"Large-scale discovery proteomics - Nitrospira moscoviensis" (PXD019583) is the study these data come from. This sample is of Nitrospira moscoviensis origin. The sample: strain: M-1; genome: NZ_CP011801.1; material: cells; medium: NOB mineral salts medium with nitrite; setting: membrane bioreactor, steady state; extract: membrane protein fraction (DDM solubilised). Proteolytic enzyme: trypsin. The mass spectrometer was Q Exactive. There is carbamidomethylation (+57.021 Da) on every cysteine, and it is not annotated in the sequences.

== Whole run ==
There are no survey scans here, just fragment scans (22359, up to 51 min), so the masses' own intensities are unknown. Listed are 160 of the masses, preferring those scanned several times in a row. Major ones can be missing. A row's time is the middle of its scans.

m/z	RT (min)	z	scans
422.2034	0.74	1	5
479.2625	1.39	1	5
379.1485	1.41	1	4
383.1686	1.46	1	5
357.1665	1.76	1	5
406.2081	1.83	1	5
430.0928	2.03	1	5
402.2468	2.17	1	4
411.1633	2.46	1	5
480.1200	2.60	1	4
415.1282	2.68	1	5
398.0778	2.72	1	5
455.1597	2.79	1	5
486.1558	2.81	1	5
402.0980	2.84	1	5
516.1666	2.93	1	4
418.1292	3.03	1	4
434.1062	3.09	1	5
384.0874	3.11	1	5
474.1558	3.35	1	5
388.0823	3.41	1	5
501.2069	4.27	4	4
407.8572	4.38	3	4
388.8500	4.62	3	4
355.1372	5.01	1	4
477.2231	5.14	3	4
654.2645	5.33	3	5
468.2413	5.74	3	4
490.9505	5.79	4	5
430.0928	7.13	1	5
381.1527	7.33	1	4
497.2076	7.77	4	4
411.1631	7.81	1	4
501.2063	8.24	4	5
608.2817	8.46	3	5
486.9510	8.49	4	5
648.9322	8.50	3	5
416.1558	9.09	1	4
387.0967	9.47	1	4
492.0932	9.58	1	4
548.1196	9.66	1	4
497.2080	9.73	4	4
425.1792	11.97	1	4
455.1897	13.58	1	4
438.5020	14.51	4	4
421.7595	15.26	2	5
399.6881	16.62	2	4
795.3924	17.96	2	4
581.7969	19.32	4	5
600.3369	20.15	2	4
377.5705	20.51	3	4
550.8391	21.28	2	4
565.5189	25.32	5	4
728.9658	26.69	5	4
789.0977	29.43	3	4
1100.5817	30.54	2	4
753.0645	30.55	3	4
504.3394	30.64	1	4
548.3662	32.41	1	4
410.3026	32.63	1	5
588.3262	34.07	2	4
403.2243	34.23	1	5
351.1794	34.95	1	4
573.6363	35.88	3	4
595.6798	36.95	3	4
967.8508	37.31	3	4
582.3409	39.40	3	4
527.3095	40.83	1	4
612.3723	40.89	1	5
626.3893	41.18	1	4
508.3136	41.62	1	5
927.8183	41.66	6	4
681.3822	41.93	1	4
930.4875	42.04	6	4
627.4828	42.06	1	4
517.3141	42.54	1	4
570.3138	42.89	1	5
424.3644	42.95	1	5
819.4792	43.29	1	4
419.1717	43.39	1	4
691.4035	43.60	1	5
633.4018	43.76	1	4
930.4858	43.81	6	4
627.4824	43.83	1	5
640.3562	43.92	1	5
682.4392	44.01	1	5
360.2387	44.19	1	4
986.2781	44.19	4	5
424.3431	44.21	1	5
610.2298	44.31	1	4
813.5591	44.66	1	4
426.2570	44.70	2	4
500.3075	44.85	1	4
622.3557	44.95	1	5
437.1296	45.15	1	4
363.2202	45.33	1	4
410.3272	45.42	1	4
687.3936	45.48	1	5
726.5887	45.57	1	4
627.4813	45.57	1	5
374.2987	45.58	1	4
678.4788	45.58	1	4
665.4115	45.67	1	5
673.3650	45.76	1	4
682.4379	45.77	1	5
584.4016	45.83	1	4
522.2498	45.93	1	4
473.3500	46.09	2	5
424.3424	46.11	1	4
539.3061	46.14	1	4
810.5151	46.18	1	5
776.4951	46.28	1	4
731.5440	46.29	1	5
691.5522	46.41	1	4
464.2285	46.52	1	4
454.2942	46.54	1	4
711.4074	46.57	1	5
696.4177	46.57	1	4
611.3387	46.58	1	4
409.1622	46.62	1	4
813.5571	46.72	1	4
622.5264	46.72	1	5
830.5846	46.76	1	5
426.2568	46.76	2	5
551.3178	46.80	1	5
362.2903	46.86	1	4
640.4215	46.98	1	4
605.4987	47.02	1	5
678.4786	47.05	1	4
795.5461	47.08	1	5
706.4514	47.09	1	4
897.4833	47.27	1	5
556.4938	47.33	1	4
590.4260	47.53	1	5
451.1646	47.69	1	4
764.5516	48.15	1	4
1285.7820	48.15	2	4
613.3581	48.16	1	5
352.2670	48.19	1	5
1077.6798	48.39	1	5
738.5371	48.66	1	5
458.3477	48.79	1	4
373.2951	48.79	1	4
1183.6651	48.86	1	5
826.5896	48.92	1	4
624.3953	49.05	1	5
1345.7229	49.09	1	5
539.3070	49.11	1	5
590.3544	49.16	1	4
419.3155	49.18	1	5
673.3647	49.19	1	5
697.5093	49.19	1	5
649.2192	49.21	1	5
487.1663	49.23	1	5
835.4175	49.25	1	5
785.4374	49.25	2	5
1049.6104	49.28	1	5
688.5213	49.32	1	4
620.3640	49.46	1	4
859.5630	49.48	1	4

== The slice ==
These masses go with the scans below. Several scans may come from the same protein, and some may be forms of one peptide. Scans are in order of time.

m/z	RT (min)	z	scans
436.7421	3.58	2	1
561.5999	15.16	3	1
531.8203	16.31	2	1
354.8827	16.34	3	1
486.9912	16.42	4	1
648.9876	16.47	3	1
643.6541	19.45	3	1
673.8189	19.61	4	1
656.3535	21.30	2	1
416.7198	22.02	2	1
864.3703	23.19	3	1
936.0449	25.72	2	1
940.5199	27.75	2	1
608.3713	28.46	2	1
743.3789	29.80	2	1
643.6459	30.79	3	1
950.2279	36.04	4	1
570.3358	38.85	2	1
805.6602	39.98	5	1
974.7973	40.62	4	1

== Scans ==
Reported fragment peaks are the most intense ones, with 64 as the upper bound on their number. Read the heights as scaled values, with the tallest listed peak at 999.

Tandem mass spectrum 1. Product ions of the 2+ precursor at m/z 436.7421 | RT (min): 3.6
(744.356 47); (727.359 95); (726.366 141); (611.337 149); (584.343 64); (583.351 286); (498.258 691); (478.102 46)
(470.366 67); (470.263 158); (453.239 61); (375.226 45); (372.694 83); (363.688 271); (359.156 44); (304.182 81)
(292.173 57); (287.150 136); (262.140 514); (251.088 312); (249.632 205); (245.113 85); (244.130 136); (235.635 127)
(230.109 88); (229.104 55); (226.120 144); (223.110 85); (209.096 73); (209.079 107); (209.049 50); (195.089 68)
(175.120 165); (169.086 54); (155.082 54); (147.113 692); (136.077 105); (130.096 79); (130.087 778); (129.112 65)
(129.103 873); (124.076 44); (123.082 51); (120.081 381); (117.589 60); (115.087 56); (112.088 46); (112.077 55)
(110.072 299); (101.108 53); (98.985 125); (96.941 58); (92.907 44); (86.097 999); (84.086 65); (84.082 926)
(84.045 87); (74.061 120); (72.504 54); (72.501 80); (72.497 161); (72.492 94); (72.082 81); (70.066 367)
Annotated peaks:
147.113,y_1
262.140,y_2
375.226,y_3
498.258,b_4
249.632,b_4(2+)
611.337,b_5
726.366,b_6
363.688,b_6(2+)
129.103,y_1-H2O
130.087,y_1-NH3
244.130,y_2-H2O
245.113,y_2-NH3
287.150,b_2-NH3
470.263,a_4
195.089,int. GH
84.082,imm K-NH3
86.097,imm L/I
101.108,imm K
110.072,imm H
112.088,imm R-NH3
120.081,imm F
129.112,imm R
Interpretation: FRGHLDK
Estimated confidence: 0.95
Source protein: Aconitate hydratase A (acnA, A0A0K2G845)

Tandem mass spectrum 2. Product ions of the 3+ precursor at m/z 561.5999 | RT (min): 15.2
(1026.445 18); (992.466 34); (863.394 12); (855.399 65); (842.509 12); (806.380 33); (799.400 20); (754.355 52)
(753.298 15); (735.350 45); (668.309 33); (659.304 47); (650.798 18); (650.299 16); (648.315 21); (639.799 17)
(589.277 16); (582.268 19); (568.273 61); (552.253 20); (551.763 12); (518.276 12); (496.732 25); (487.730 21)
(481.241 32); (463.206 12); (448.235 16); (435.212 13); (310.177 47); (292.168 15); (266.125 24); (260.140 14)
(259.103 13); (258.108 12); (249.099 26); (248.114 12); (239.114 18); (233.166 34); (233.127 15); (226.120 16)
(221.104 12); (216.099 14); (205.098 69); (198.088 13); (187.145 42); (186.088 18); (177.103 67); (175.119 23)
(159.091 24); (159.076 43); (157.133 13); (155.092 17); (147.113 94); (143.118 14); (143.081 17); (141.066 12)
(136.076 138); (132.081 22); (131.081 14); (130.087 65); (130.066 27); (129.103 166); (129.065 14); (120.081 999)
Annotated peaks: -
Interpretation: no peptide assigned

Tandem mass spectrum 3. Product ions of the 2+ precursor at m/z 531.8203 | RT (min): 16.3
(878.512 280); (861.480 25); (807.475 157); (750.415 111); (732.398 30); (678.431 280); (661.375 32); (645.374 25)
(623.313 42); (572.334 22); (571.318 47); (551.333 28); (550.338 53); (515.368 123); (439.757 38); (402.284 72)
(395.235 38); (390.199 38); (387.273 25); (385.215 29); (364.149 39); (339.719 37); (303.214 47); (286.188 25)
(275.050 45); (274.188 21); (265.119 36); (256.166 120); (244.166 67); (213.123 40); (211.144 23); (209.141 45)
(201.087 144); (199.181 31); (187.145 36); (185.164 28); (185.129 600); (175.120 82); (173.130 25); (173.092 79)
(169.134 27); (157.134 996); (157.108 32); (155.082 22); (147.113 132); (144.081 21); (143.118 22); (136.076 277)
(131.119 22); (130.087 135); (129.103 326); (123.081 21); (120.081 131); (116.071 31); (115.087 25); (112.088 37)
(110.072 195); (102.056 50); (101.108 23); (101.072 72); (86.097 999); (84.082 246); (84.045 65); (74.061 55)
Annotated peaks:
147.113,y_1
303.214,y_2
402.284,y_3
515.368,y_4
678.431,y_5
339.719,y_5(2+)
807.475,y_6
878.512,y_7
439.757,y_7(2+)
185.129,b_2
256.166,b_3
129.103,y_1-H2O
130.087,y_1-NH3
286.188,y_2-NH3
395.235,y_6-H2O(2+)
861.480,y_7-NH3
157.134,a_2
173.092,int. AE-CO
201.087,int. AE
364.149,int. AEY
84.045,imm E-H2O
84.082,imm K-NH3
86.097,imm L/I
101.108,imm K
102.056,imm E
112.088,imm R-NH3
136.076,imm Y
Interpretation: ALAEYLVRK
Estimated confidence: 0.99
Source protein: Lipoprotein (NITMOv2_1176, A0A0K2GAH5)

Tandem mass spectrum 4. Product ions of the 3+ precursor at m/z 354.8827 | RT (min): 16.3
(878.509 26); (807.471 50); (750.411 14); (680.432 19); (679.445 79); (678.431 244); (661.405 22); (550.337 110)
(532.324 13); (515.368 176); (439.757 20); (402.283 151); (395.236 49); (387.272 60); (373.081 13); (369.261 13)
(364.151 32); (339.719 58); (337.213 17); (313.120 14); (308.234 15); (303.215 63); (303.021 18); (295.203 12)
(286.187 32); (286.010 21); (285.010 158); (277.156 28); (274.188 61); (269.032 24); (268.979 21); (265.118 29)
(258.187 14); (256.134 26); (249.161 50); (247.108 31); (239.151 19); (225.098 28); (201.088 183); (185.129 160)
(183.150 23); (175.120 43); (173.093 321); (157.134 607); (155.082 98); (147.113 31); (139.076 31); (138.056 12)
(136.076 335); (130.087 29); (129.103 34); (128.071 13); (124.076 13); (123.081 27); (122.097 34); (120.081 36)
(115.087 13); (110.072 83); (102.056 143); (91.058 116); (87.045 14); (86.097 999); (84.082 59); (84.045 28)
The same neutral mass as scan 3, at another charge and at about the same time. Shared peaks include scan 3's y_2, y_3, y_4, y_5, y_5(2+), y_6, y_7 and y_7(2+).
Annotated peaks:
147.113,y_1
303.215,y_2
402.283,y_3
515.368,y_4
258.187,y_4(2+)
678.431,y_5
339.719,y_5(2+)
807.471,y_6
878.509,y_7
439.757,y_7(2+)
185.129,b_2
129.103,y_1-H2O
130.087,y_1-NH3
286.187,y_2-NH3
661.405,y_5-NH3
395.236,y_6-H2O(2+)
157.134,a_2
173.093,int. AE-CO
201.088,int. AE
249.161,int. YL-CO
277.156,int. YL
364.151,int. AEY
369.261,int. LVR
532.324,int. YLVR
84.045,imm E-H2O
84.082,imm K-NH3
86.097,imm L/I
102.056,imm E
136.076,imm Y
Interpretation: ALAEYLVRK
Estimated confidence: 0.99
Source protein: Lipoprotein (NITMOv2_1176, A0A0K2GAH5)

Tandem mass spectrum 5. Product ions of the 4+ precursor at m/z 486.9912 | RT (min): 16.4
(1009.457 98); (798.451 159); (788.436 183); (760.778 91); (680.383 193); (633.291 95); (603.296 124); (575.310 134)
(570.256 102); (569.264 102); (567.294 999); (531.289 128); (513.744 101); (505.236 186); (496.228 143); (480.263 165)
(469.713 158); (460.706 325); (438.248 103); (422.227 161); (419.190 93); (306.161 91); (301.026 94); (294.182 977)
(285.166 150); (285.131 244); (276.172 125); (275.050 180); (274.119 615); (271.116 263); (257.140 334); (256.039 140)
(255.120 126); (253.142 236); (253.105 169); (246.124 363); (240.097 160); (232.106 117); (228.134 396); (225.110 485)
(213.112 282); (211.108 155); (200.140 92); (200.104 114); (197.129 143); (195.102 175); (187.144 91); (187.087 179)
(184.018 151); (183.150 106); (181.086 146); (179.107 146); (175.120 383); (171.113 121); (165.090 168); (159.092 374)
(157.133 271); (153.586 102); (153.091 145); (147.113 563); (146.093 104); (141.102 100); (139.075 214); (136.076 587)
Annotated peaks:
147.113,y_1
294.182,y_2
480.263,y_3
567.294,y_4
680.383,y_5
228.134,b_2
603.296,b_5
419.190,b_7(2+)
469.713,b_8(2+)
1009.457,b_9
505.236,b_9(2+)
569.264,b_10(2+)
633.291,b_11(2+)
276.172,y_2-H2O
211.108,b_2-NH3
225.110,b_4-NH3(2+)
460.706,b_8-H2O(2+)
496.228,b_9-H2O(2+)
200.140,a_2
575.310,a_5
200.104,int. AQ
246.124,int. SW-CO
274.119,int. SW
159.092,imm W
Interpretation: VQTHHSM[+15.9949]TAQQISWFK
Estimated confidence: 0.99
Source protein: Aconitate hydratase A (acnA, A0A0K2G845)

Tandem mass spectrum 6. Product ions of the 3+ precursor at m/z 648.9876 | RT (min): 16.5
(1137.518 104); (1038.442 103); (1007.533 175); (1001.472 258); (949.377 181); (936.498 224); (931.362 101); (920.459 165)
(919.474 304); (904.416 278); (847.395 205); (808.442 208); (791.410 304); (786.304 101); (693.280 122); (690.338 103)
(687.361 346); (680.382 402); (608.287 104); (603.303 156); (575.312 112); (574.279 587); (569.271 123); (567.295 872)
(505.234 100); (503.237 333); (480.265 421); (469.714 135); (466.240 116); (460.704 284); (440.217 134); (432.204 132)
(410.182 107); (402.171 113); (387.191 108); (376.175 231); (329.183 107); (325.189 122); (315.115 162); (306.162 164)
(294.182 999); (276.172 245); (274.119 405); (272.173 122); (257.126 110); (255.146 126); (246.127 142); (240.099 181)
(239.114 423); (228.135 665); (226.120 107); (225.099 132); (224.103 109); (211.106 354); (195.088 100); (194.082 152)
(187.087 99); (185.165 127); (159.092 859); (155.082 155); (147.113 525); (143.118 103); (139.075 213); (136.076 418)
Same neutral mass as scan 5, in a different charge state and at about the same time. Recurring here: that scan's b_8(2+), b_9(2+), b_10(2+), y_1, y_2, y_3, y_4 and y_5.
Annotated peaks:
147.113,y_1
294.182,y_2
480.265,y_3
567.295,y_4
680.382,y_5
808.442,y_6
936.498,y_7
1007.533,y_8
228.135,b_2
329.183,b_3
466.240,b_4
603.303,b_5
690.338,b_6
469.714,b_8(2+)
505.234,b_9(2+)
1137.518,b_10
569.271,b_10(2+)
276.172,y_2-H2O
791.410,y_6-NH3
919.474,y_7-NH3
211.106,b_2-NH3
410.182,b_7-H2O(2+)
460.704,b_8-H2O(2+)
575.312,a_5
225.099,int. HS
239.114,int. TH
246.127,int. SW-CO
257.126,int. QQ
274.119,int. SW
376.175,int. THH
159.092,imm W
Interpretation: VQTHHSM[+15.9949]TAQQISWFK
Estimated confidence: 0.99
Source protein: Aconitate hydratase A (acnA, A0A0K2G845)

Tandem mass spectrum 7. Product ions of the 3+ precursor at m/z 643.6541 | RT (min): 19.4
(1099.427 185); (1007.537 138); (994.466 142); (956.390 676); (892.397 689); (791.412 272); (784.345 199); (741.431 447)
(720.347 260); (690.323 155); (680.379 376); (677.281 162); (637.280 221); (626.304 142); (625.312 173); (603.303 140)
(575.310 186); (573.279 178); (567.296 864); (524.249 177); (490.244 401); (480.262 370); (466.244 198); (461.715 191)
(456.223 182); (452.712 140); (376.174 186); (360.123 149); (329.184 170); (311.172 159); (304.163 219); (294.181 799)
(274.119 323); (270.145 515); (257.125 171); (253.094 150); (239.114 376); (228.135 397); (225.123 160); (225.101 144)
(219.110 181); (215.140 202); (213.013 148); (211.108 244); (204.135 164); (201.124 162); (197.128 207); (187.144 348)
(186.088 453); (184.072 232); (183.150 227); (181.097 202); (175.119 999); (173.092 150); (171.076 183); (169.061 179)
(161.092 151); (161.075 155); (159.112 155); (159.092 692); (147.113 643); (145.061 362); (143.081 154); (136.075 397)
Against scan 5, this peptide measures about 16.00 Da lighter. The peaks in common include scan 5's b_2, b_5, y_1, y_2, y_3, y_4 and y_5. Shifted by that mass, divided by the ion's charge: that scan's b_8(2+) to 461.715.
Annotated peaks:
147.113,y_1
294.181,y_2
480.262,y_3
567.296,y_4
680.379,y_5
1007.537,y_8
228.135,b_2
329.184,b_3
466.244,b_4
603.303,b_5
690.323,b_6
461.715,b_8(2+)
791.412,y_6-NH3
211.108,b_2-NH3
311.172,b_3-H2O
452.712,b_8-H2O(2+)
575.310,a_5
376.174,int. THH
159.092,imm W
Interpretation: VQTHHSMTAQQISWFK
Estimated confidence: 0.99
Source protein: Aconitate hydratase A (acnA, A0A0K2G845)

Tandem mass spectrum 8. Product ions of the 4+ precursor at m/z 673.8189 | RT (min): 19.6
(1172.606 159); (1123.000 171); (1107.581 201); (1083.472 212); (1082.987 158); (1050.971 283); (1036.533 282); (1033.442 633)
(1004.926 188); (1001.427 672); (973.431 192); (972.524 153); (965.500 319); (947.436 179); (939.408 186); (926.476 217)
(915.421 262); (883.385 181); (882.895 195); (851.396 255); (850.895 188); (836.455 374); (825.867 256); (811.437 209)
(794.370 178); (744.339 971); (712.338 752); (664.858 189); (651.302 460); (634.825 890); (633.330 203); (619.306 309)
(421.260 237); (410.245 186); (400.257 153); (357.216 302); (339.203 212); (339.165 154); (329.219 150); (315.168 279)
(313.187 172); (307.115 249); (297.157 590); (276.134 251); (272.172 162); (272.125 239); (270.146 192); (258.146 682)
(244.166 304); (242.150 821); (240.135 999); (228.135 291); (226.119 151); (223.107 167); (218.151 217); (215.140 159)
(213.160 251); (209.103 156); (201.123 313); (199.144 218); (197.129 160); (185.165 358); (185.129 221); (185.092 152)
Annotated peaks:
272.172,y_2
651.302,y_12(2+)
744.339,y_14(2+)
825.867,y_15(2+)
882.895,y_16(2+)
1004.926,y_18(2+)
1033.442,y_19(2+)
1082.987,y_20(2+)
228.135,b_3
315.168,b_4
619.306,y_12-CH4SO(2+)
712.338,y_14-CH4SO(2+)
850.895,y_16-CH4SO(2+)
1050.971,y_20-CH4SO(2+)
297.157,b_4-H2O
410.245,b_5-H2O
240.135,int. IGS-H2O
258.146,int. IGS
272.125,int. VGD
357.216,int. GSIV
851.396,y_16-CH4SO(2+) isotope
Interpretation: GIGSIVVGDENYGEGSSREHAAM[+15.9949]SPR picked at isotope +1
Estimated confidence: 0.90
Source protein: Aconitate hydratase A (acnA, A0A0K2G845)

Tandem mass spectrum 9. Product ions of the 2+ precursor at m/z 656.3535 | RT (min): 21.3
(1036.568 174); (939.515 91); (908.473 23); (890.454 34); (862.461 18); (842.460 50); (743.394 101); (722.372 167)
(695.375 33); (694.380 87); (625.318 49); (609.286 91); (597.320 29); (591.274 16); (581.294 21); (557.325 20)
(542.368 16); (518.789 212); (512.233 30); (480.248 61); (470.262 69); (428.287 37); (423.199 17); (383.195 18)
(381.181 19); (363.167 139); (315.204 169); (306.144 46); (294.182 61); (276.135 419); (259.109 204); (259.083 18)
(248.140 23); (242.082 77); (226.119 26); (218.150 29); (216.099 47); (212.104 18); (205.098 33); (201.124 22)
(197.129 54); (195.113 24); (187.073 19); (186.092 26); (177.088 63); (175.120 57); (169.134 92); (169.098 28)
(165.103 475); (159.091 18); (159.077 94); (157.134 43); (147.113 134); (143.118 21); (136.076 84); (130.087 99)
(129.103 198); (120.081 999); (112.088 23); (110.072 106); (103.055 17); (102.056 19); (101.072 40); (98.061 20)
Annotated peaks:
147.113,y_1
218.150,y_2
315.204,y_3
428.287,y_4
557.325,y_5
743.394,y_7
842.460,y_8
939.515,y_9
470.262,y_9(2+)
1036.568,y_10
518.789,y_10(2+)
276.135,b_2
129.103,y_1-H2O
130.087,y_1-NH3
201.124,y_2-NH3
259.109,b_2-NH3
248.140,a_2
159.077,int. GE-CO
169.098,int. PA
169.134,int. PV-CO
187.073,int. GE
195.113,int. PP
197.129,int. PV
226.119,int. QP
294.182,int. PPV
383.195,int. PVGE
480.248,int. PPVGE
512.233,int. PVGEE
609.286,int. PPVGEE
625.318,int. PVGEEL
101.072,imm Q
102.056,imm E
120.081,imm F
Interpretation: FQPPVGEELPAK
Estimated confidence: 0.99
Source protein: Aconitate hydratase A (acnA, A0A0K2G845)

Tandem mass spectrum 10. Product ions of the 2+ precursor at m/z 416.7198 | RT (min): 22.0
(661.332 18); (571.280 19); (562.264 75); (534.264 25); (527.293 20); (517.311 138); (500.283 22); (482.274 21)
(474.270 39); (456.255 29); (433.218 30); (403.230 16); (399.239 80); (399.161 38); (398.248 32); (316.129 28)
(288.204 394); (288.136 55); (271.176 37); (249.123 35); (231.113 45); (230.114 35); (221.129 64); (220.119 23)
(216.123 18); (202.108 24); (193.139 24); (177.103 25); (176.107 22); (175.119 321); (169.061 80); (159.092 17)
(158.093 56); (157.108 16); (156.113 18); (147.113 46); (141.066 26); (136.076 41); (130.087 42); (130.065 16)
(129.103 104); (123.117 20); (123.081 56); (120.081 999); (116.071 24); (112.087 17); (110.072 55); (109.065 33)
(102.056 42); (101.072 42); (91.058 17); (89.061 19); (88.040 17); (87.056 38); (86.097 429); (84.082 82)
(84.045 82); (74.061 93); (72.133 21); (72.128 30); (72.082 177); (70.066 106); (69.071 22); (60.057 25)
Annotated peaks:
175.119,y_1
288.204,y_2
517.311,y_4
169.061,b_2
316.129,b_3
157.108,y_1-H2O
158.093,y_1-NH3
271.176,y_2-NH3
399.239,y_3-NH3
500.283,y_4-NH3
84.045,a_1
141.066,a_2
288.136,a_3
221.129,int. FT-CO
230.114,int. TQ
231.113,int. FT-H2O
249.123,int. FT
74.061,imm T
86.097,imm L/I
101.072,imm Q
112.087,imm R-NH3
120.081,imm F
Interpretation: [-17.0265]-QGFTQLR
Estimated confidence: 0.95
Source protein: Large ribosomal subunit protein bL21 (rplU, A0A0K2G982)

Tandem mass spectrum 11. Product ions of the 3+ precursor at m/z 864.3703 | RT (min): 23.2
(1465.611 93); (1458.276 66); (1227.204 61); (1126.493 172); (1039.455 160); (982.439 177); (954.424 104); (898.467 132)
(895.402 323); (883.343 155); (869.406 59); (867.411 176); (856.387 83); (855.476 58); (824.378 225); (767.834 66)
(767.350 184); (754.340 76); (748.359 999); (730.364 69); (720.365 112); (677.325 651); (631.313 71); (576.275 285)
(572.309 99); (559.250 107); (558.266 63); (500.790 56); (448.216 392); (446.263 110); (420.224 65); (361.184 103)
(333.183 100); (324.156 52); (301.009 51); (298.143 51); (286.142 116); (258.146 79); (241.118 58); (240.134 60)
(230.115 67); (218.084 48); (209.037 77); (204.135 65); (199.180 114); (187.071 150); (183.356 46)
Annotated peaks: -
Interpretation: not identified

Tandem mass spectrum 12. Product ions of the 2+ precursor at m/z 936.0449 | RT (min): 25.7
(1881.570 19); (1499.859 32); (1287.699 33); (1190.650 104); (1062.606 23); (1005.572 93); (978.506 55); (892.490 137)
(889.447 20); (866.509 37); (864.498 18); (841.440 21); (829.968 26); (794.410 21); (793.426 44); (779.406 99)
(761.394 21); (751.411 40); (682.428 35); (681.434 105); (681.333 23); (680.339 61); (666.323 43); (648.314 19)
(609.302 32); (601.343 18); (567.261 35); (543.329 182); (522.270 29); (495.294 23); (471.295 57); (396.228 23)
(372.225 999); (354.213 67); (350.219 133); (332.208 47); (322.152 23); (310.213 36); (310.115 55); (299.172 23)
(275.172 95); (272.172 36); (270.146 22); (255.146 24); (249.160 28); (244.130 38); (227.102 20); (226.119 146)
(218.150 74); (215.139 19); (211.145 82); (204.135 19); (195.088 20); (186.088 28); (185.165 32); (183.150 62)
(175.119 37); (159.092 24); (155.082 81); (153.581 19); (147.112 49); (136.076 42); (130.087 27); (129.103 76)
Annotated peaks:
147.112,y_1
218.150,y_2
275.172,y_3
372.225,y_4
471.295,y_5
681.434,y_7
866.509,y_9
829.968,y_17(2+)
350.219,b_3
522.270,b_5
609.302,b_6
666.323,b_7
779.406,b_8
892.490,b_9
1005.572,b_10
1062.606,b_11
1190.650,b_12
1287.699,b_13
1499.859,b_15
129.103,y_1-H2O
130.087,y_1-NH3
354.213,y_4-H2O
332.208,b_3-H2O
648.314,b_7-H2O
761.394,b_8-H2O
185.165,a_2
751.411,a_8
864.498,a_9
155.082,int. PG
183.150,int. PL-CO
186.088,int. GQ
195.088,int. HG
211.145,int. PL
226.119,int. QP
299.172,int. IGQ
310.115,int. HGD
310.213,int. PLV
396.228,int. IGQP
Interpretation: LVHGDSGLLIGQPLVPGAK
Estimated confidence: 0.99
Source protein: Large ribosomal subunit protein bL21 (rplU, A0A0K2G982)

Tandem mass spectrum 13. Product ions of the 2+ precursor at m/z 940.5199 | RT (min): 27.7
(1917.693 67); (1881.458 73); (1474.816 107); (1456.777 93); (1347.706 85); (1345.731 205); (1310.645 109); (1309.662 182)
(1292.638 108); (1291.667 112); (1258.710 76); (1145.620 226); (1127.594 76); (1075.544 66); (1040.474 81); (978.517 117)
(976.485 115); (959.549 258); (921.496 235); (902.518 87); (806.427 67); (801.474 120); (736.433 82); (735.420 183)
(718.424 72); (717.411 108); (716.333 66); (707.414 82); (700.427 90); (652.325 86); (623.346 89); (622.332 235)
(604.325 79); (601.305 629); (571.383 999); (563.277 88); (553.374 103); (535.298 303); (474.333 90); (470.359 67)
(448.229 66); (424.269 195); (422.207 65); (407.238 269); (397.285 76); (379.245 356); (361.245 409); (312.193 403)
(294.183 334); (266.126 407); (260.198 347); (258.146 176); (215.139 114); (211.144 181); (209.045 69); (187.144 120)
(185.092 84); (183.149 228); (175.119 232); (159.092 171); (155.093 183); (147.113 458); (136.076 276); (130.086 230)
Annotated peaks:
147.113,y_1
260.198,y_2
361.245,y_3
474.333,y_4
571.383,y_5
700.427,y_6
801.474,y_7
902.518,y_8
959.549,y_9
1145.620,y_10
1258.710,y_11
1345.731,y_12
407.238,b_4
535.298,b_5
622.332,b_6
735.420,b_7
921.496,b_8
978.517,b_9
1309.662,b_12
130.086,y_1-NH3
553.374,y_5-H2O
1456.777,y_13-NH3
604.325,b_6-H2O
717.411,b_7-H2O
1292.638,b_12-NH3
379.245,a_4
183.149,int. PL-CO
187.144,int. LT-CO
211.144,int. PL
215.139,int. LT
266.126,int. HQ
294.183,int. PLT-H2O
312.193,int. PLT
159.092,imm W
Interpretation: LGVHQSLWGTTEPLTLK
Estimated confidence: 0.99
Source protein: Lipoprotein (NITMOv2_1176, A0A0K2GAH5)

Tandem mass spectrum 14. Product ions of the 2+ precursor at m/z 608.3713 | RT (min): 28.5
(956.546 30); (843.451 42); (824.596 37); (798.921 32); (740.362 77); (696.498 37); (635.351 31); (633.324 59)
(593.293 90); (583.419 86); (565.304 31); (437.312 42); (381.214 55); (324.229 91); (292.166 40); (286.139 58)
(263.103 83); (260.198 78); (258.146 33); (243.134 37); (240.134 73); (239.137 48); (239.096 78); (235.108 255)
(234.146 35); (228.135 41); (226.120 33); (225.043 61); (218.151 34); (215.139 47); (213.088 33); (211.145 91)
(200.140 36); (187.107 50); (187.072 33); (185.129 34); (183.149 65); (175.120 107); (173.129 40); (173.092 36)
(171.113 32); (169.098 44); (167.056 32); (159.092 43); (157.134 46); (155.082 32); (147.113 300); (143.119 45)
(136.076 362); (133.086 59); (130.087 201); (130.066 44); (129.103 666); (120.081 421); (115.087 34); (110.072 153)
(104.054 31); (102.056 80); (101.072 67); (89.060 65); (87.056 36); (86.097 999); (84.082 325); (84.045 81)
Annotated peaks:
147.113,y_1
260.198,y_2
583.419,y_5
696.498,y_6
824.596,y_7
263.103,b_2
633.324,b_5
956.546,b_8
129.103,y_1-H2O
130.087,y_1-NH3
235.108,a_2
183.149,int. LP-CO
211.145,int. LP
240.134,int. EK-H2O
258.146,int. EK
324.229,int. LPL
437.312,int. LPLL
84.045,imm E-H2O
84.082,imm K-NH3
86.097,imm L/I
102.056,imm E
120.081,imm F
Interpretation: DFEKLPLLIK
Estimated confidence: 0.99
Source protein: Aconitate hydratase A (acnA, A0A0K2G845)

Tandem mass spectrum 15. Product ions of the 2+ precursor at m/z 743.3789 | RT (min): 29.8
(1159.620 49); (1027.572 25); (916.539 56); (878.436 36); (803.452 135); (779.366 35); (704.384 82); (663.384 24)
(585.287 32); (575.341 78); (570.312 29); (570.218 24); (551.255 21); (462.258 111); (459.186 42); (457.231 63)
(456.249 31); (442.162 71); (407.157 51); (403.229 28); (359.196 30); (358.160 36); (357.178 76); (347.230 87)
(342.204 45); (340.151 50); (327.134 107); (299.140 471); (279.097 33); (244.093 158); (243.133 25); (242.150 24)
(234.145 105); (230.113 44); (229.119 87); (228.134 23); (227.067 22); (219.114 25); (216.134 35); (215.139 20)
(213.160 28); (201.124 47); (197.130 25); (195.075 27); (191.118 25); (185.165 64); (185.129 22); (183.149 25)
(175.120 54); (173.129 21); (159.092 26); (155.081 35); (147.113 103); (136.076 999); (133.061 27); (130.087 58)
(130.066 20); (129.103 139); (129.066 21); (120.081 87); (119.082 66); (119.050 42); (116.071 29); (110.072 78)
Annotated peaks:
147.113,y_1
234.145,y_2
347.230,y_3
462.258,y_4
575.341,y_5
704.384,y_6
803.452,y_7
916.539,y_8
1159.620,y_10
327.134,b_2
442.162,b_3
570.218,b_4
129.103,y_1-H2O
130.087,y_1-NH3
216.134,y_2-H2O
1027.572,y_9-NH3
299.140,a_2
173.129,int. LS-CO
185.165,int. IV-CO
201.124,int. LS
213.160,int. IV
215.139,int. EI-CO
229.119,int. VE
242.150,int. QI
243.133,int. EI
244.093,int. DQ
279.097,int. YD
340.151,int. EID-H2O
342.204,int. IVE
357.178,int. DQI
358.160,int. EID
407.157,int. YDQ
456.249,int. DQIV
457.231,int. VEID
136.076,imm Y
Interpretation: YYDQIVEIDLSK
Estimated confidence: 0.99
Source protein: Aconitate hydratase A (acnA, A0A0K2G845)

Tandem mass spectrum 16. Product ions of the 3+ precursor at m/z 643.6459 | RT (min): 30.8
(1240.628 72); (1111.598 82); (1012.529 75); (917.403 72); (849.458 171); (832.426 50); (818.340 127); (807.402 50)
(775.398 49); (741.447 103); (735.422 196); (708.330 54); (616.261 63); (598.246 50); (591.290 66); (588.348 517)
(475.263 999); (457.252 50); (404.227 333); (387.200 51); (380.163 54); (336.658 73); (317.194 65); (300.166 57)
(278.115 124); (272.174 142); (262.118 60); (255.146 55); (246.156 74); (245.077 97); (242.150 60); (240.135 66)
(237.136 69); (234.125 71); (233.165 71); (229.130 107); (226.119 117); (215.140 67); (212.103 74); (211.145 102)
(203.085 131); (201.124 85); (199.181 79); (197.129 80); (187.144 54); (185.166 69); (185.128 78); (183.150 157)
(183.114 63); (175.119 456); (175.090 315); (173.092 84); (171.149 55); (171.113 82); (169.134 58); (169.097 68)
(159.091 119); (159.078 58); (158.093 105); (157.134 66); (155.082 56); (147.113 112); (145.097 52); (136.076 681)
Annotated peaks:
175.119,y_1
246.156,y_2
317.194,y_3
404.227,y_4
475.263,y_5
588.348,y_6
735.422,y_7
849.458,y_8
1012.529,y_9
1111.598,y_10
1240.628,y_11
203.085,b_2
818.340,b_7
917.403,b_8
158.093,y_1-NH3
229.130,y_2-NH3
300.166,y_3-NH3
387.200,y_4-NH3
457.252,y_5-H2O
832.426,y_8-NH3
175.090,a_2
157.134,int. LA-CO
159.078,int. AS
185.128,int. LA
234.125,int. NF-CO
245.077,int. DE
262.118,int. NF
278.115,int. YN
136.076,imm Y
Interpretation: AMDENKEVYNFLASAAR
Estimated confidence: 0.99
Source protein: Aconitate hydratase A (acnA, A0A0K2G845)

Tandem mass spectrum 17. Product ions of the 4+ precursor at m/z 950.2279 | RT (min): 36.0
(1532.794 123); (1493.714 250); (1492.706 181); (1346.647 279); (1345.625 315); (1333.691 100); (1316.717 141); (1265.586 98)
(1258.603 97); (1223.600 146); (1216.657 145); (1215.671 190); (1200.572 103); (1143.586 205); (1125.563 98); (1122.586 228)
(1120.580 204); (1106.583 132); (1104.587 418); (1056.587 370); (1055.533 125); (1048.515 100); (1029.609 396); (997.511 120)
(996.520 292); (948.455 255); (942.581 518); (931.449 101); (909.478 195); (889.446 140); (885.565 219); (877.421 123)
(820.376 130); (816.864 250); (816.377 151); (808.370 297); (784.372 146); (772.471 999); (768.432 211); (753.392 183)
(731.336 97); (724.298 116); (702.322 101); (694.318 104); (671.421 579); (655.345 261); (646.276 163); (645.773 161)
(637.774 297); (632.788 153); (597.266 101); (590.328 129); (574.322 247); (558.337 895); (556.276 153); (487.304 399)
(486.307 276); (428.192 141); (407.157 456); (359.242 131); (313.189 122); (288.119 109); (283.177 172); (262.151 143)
Annotated peaks:
359.242,y_3
487.304,y_4
558.337,y_5
671.421,y_6
772.471,y_7
885.565,y_8
942.581,y_9
1029.609,y_10
1215.671,y_12
1316.717,y_13
724.298,b_6
1200.572,b_12-CH4SO
283.177,int. PGK
288.119,int. TGE
313.189,int. IAQ
556.276,int. PGKGTD
Interpretation: ISDNM[+15.9949]FLGANNAFSSEPGKGTDVLTGESGLTIAQIAR
Estimated confidence: 0.90
Source protein: Aconitate hydratase A (acnA, A0A0K2G845)

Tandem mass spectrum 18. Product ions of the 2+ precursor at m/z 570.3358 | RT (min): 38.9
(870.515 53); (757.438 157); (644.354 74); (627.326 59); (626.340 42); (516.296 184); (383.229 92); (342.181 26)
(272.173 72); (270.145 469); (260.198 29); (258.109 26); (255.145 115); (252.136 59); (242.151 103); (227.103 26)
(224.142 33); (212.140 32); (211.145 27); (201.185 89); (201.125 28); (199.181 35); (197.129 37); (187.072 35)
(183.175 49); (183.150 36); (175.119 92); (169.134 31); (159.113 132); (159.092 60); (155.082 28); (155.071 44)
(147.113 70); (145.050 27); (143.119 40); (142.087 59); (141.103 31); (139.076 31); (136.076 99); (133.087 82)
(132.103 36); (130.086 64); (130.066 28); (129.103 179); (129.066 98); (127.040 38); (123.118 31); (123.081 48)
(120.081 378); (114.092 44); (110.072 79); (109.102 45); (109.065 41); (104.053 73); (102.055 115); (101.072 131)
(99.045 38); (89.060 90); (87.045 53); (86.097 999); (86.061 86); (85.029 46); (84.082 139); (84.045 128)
Annotated peaks:
175.119,y_1
272.173,y_2
516.296,y_4
644.354,y_5
757.438,y_6
870.515,y_7
142.087,b_1
270.145,b_2
383.229,b_3
255.145,y_2-NH3
627.326,y_5-NH3
252.136,b_2-H2O
114.092,a_1
242.151,a_2
342.181,int. PFP
84.045,imm Q-NH3
86.097,imm L/I
101.072,imm Q
120.081,imm F
Interpretation: [+27.9949]-LQLLQPFPR
Estimated confidence: 0.90
Source protein: Aconitate hydratase A (acnA, A0A0K2G845)

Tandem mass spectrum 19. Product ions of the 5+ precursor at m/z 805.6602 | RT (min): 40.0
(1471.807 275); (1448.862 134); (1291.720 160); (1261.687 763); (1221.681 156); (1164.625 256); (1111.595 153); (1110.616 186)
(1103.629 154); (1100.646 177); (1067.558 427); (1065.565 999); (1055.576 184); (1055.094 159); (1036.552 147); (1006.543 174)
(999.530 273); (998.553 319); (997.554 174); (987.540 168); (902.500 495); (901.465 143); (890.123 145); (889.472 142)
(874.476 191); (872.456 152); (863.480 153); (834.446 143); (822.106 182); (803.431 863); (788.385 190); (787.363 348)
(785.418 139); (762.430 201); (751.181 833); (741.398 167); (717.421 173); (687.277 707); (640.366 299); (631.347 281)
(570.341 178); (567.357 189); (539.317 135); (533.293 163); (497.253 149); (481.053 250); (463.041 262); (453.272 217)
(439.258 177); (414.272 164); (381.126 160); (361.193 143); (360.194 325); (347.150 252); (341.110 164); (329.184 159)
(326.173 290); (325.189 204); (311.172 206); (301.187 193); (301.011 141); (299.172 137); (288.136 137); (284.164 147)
Annotated peaks:
539.317,y_4
640.366,y_5
803.431,y_6
902.500,y_7
1065.565,y_8
533.293,y_8(2+)
1164.625,y_9
1261.687,y_10
631.347,y_10(2+)
1471.807,y_12
785.418,y_6-H2O
325.189,b_4-H2O
1067.558,b_11-H2O
326.173,int. DLP
329.184,int. ATGV
360.194,int. PVY
439.258,int. DLPI
453.272,int. PLIE
Interpretation: LATGVGGLTWEQVKPLIESTLKDLPIPVYVYTTYKK picked at isotope +3
Estimated confidence: 0.60
Source protein: Appr-1-p processing enzyme family protein (NITMOv2_0033, A0A0K2G7B8), if the peptide is right

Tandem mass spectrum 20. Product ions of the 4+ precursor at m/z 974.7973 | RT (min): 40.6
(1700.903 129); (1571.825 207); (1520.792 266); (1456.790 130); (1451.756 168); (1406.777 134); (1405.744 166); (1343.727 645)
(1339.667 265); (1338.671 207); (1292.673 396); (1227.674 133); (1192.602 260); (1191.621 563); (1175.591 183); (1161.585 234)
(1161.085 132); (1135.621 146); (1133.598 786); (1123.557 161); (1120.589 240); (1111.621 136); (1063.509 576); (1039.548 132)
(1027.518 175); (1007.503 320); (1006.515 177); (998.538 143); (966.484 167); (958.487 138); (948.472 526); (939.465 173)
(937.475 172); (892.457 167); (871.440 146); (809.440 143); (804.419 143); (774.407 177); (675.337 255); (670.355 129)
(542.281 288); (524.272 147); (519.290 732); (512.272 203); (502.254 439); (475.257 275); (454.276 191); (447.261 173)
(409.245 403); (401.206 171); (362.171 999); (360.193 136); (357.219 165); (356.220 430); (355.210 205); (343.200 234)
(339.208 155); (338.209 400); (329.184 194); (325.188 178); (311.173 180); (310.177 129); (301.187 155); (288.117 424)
Annotated peaks:
310.177,y_2
512.272,y_4
675.337,y_5
774.407,y_6
937.475,y_7
1133.598,y_9
1343.727,y_11
1456.790,y_12
1571.825,y_13
343.200,b_4
325.188,b_4-H2O
1520.792,b_15-NH3
329.184,int. ATGV
338.209,int. LIE-H2O
356.220,int. LIE
360.193,int. PVY
Interpretation: LATGVGGLTWEQVKPLIESTLKDLPIPVYVYTTYK picked at isotope +3
Estimated confidence: 0.90
Source protein: Appr-1-p processing enzyme family protein (NITMOv2_0033, A0A0K2G7B8)

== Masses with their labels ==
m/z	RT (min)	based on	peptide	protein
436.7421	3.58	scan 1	FRGHLDK	acnA
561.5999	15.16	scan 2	unknown	-
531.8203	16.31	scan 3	ALAEYLVRK	Lipoprotein (A0A0K2GAH5)
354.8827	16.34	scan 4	ALAEYLVRK	Lipoprotein (A0A0K2GAH5)
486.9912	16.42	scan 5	VQTHHSM[+15.9949]TAQQISWFK	acnA
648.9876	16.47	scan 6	VQTHHSM[+15.9949]TAQQISWFK	acnA
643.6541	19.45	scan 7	VQTHHSMTAQQISWFK	acnA
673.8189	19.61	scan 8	GIGSIVVGDENYGEGSSREHAAM[+15.9949]SPR picked at isotope +1	acnA
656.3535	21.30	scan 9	FQPPVGEELPAK	acnA
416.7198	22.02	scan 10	[-17.0265]-QGFTQLR	rplU
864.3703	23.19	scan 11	unknown	-
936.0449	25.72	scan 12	LVHGDSGLLIGQPLVPGAK	rplU
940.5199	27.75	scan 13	LGVHQSLWGTTEPLTLK	Lipoprotein (A0A0K2GAH5)
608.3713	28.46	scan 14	DFEKLPLLIK	acnA
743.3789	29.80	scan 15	YYDQIVEIDLSK	acnA
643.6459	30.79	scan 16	AMDENKEVYNFLASAAR	acnA
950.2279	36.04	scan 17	ISDNM[+15.9949]FLGANNAFSSEPGKGTDVLTGESGLTIAQIAR	acnA
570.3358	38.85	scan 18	[+27.9949]-LQLLQPFPR	acnA
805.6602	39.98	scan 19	LATGVGGLTWEQVKPLIESTLKDLPIPVYVYTTYKK picked at isotope +3 (uncertain)	Appr-1-p processing enzyme family protein (A0A0K2G7B8), if the peptide is right
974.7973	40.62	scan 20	LATGVGGLTWEQVKPLIESTLKDLPIPVYVYTTYK picked at isotope +3	Appr-1-p processing enzyme family protein (A0A0K2G7B8)

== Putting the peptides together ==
- Scans 1, 5, 6, 7, 8, 9, 14, 15, 16, 17 and 18: 9 peptides of Aconitate hydratase A (acnA, A0A0K2G845). These scans cover residues 108-124, 304-315, 495-506, 536-544, 549-558, 577-620, 626-651 and 724-739 of its 748 residues.
- Scans 3, 4 and 13: 2 peptides of Lipoprotein (NITMOv2_1176, A0A0K2GAH5). These scans cover residues 65-81 and 92-100 of its 207 residues.
- Scans 10 and 12: 2 peptides of Large ribosomal subunit protein bL21 (rplU, A0A0K2G982). These scans cover residues 40-58 and 91-97 of its 104 residues.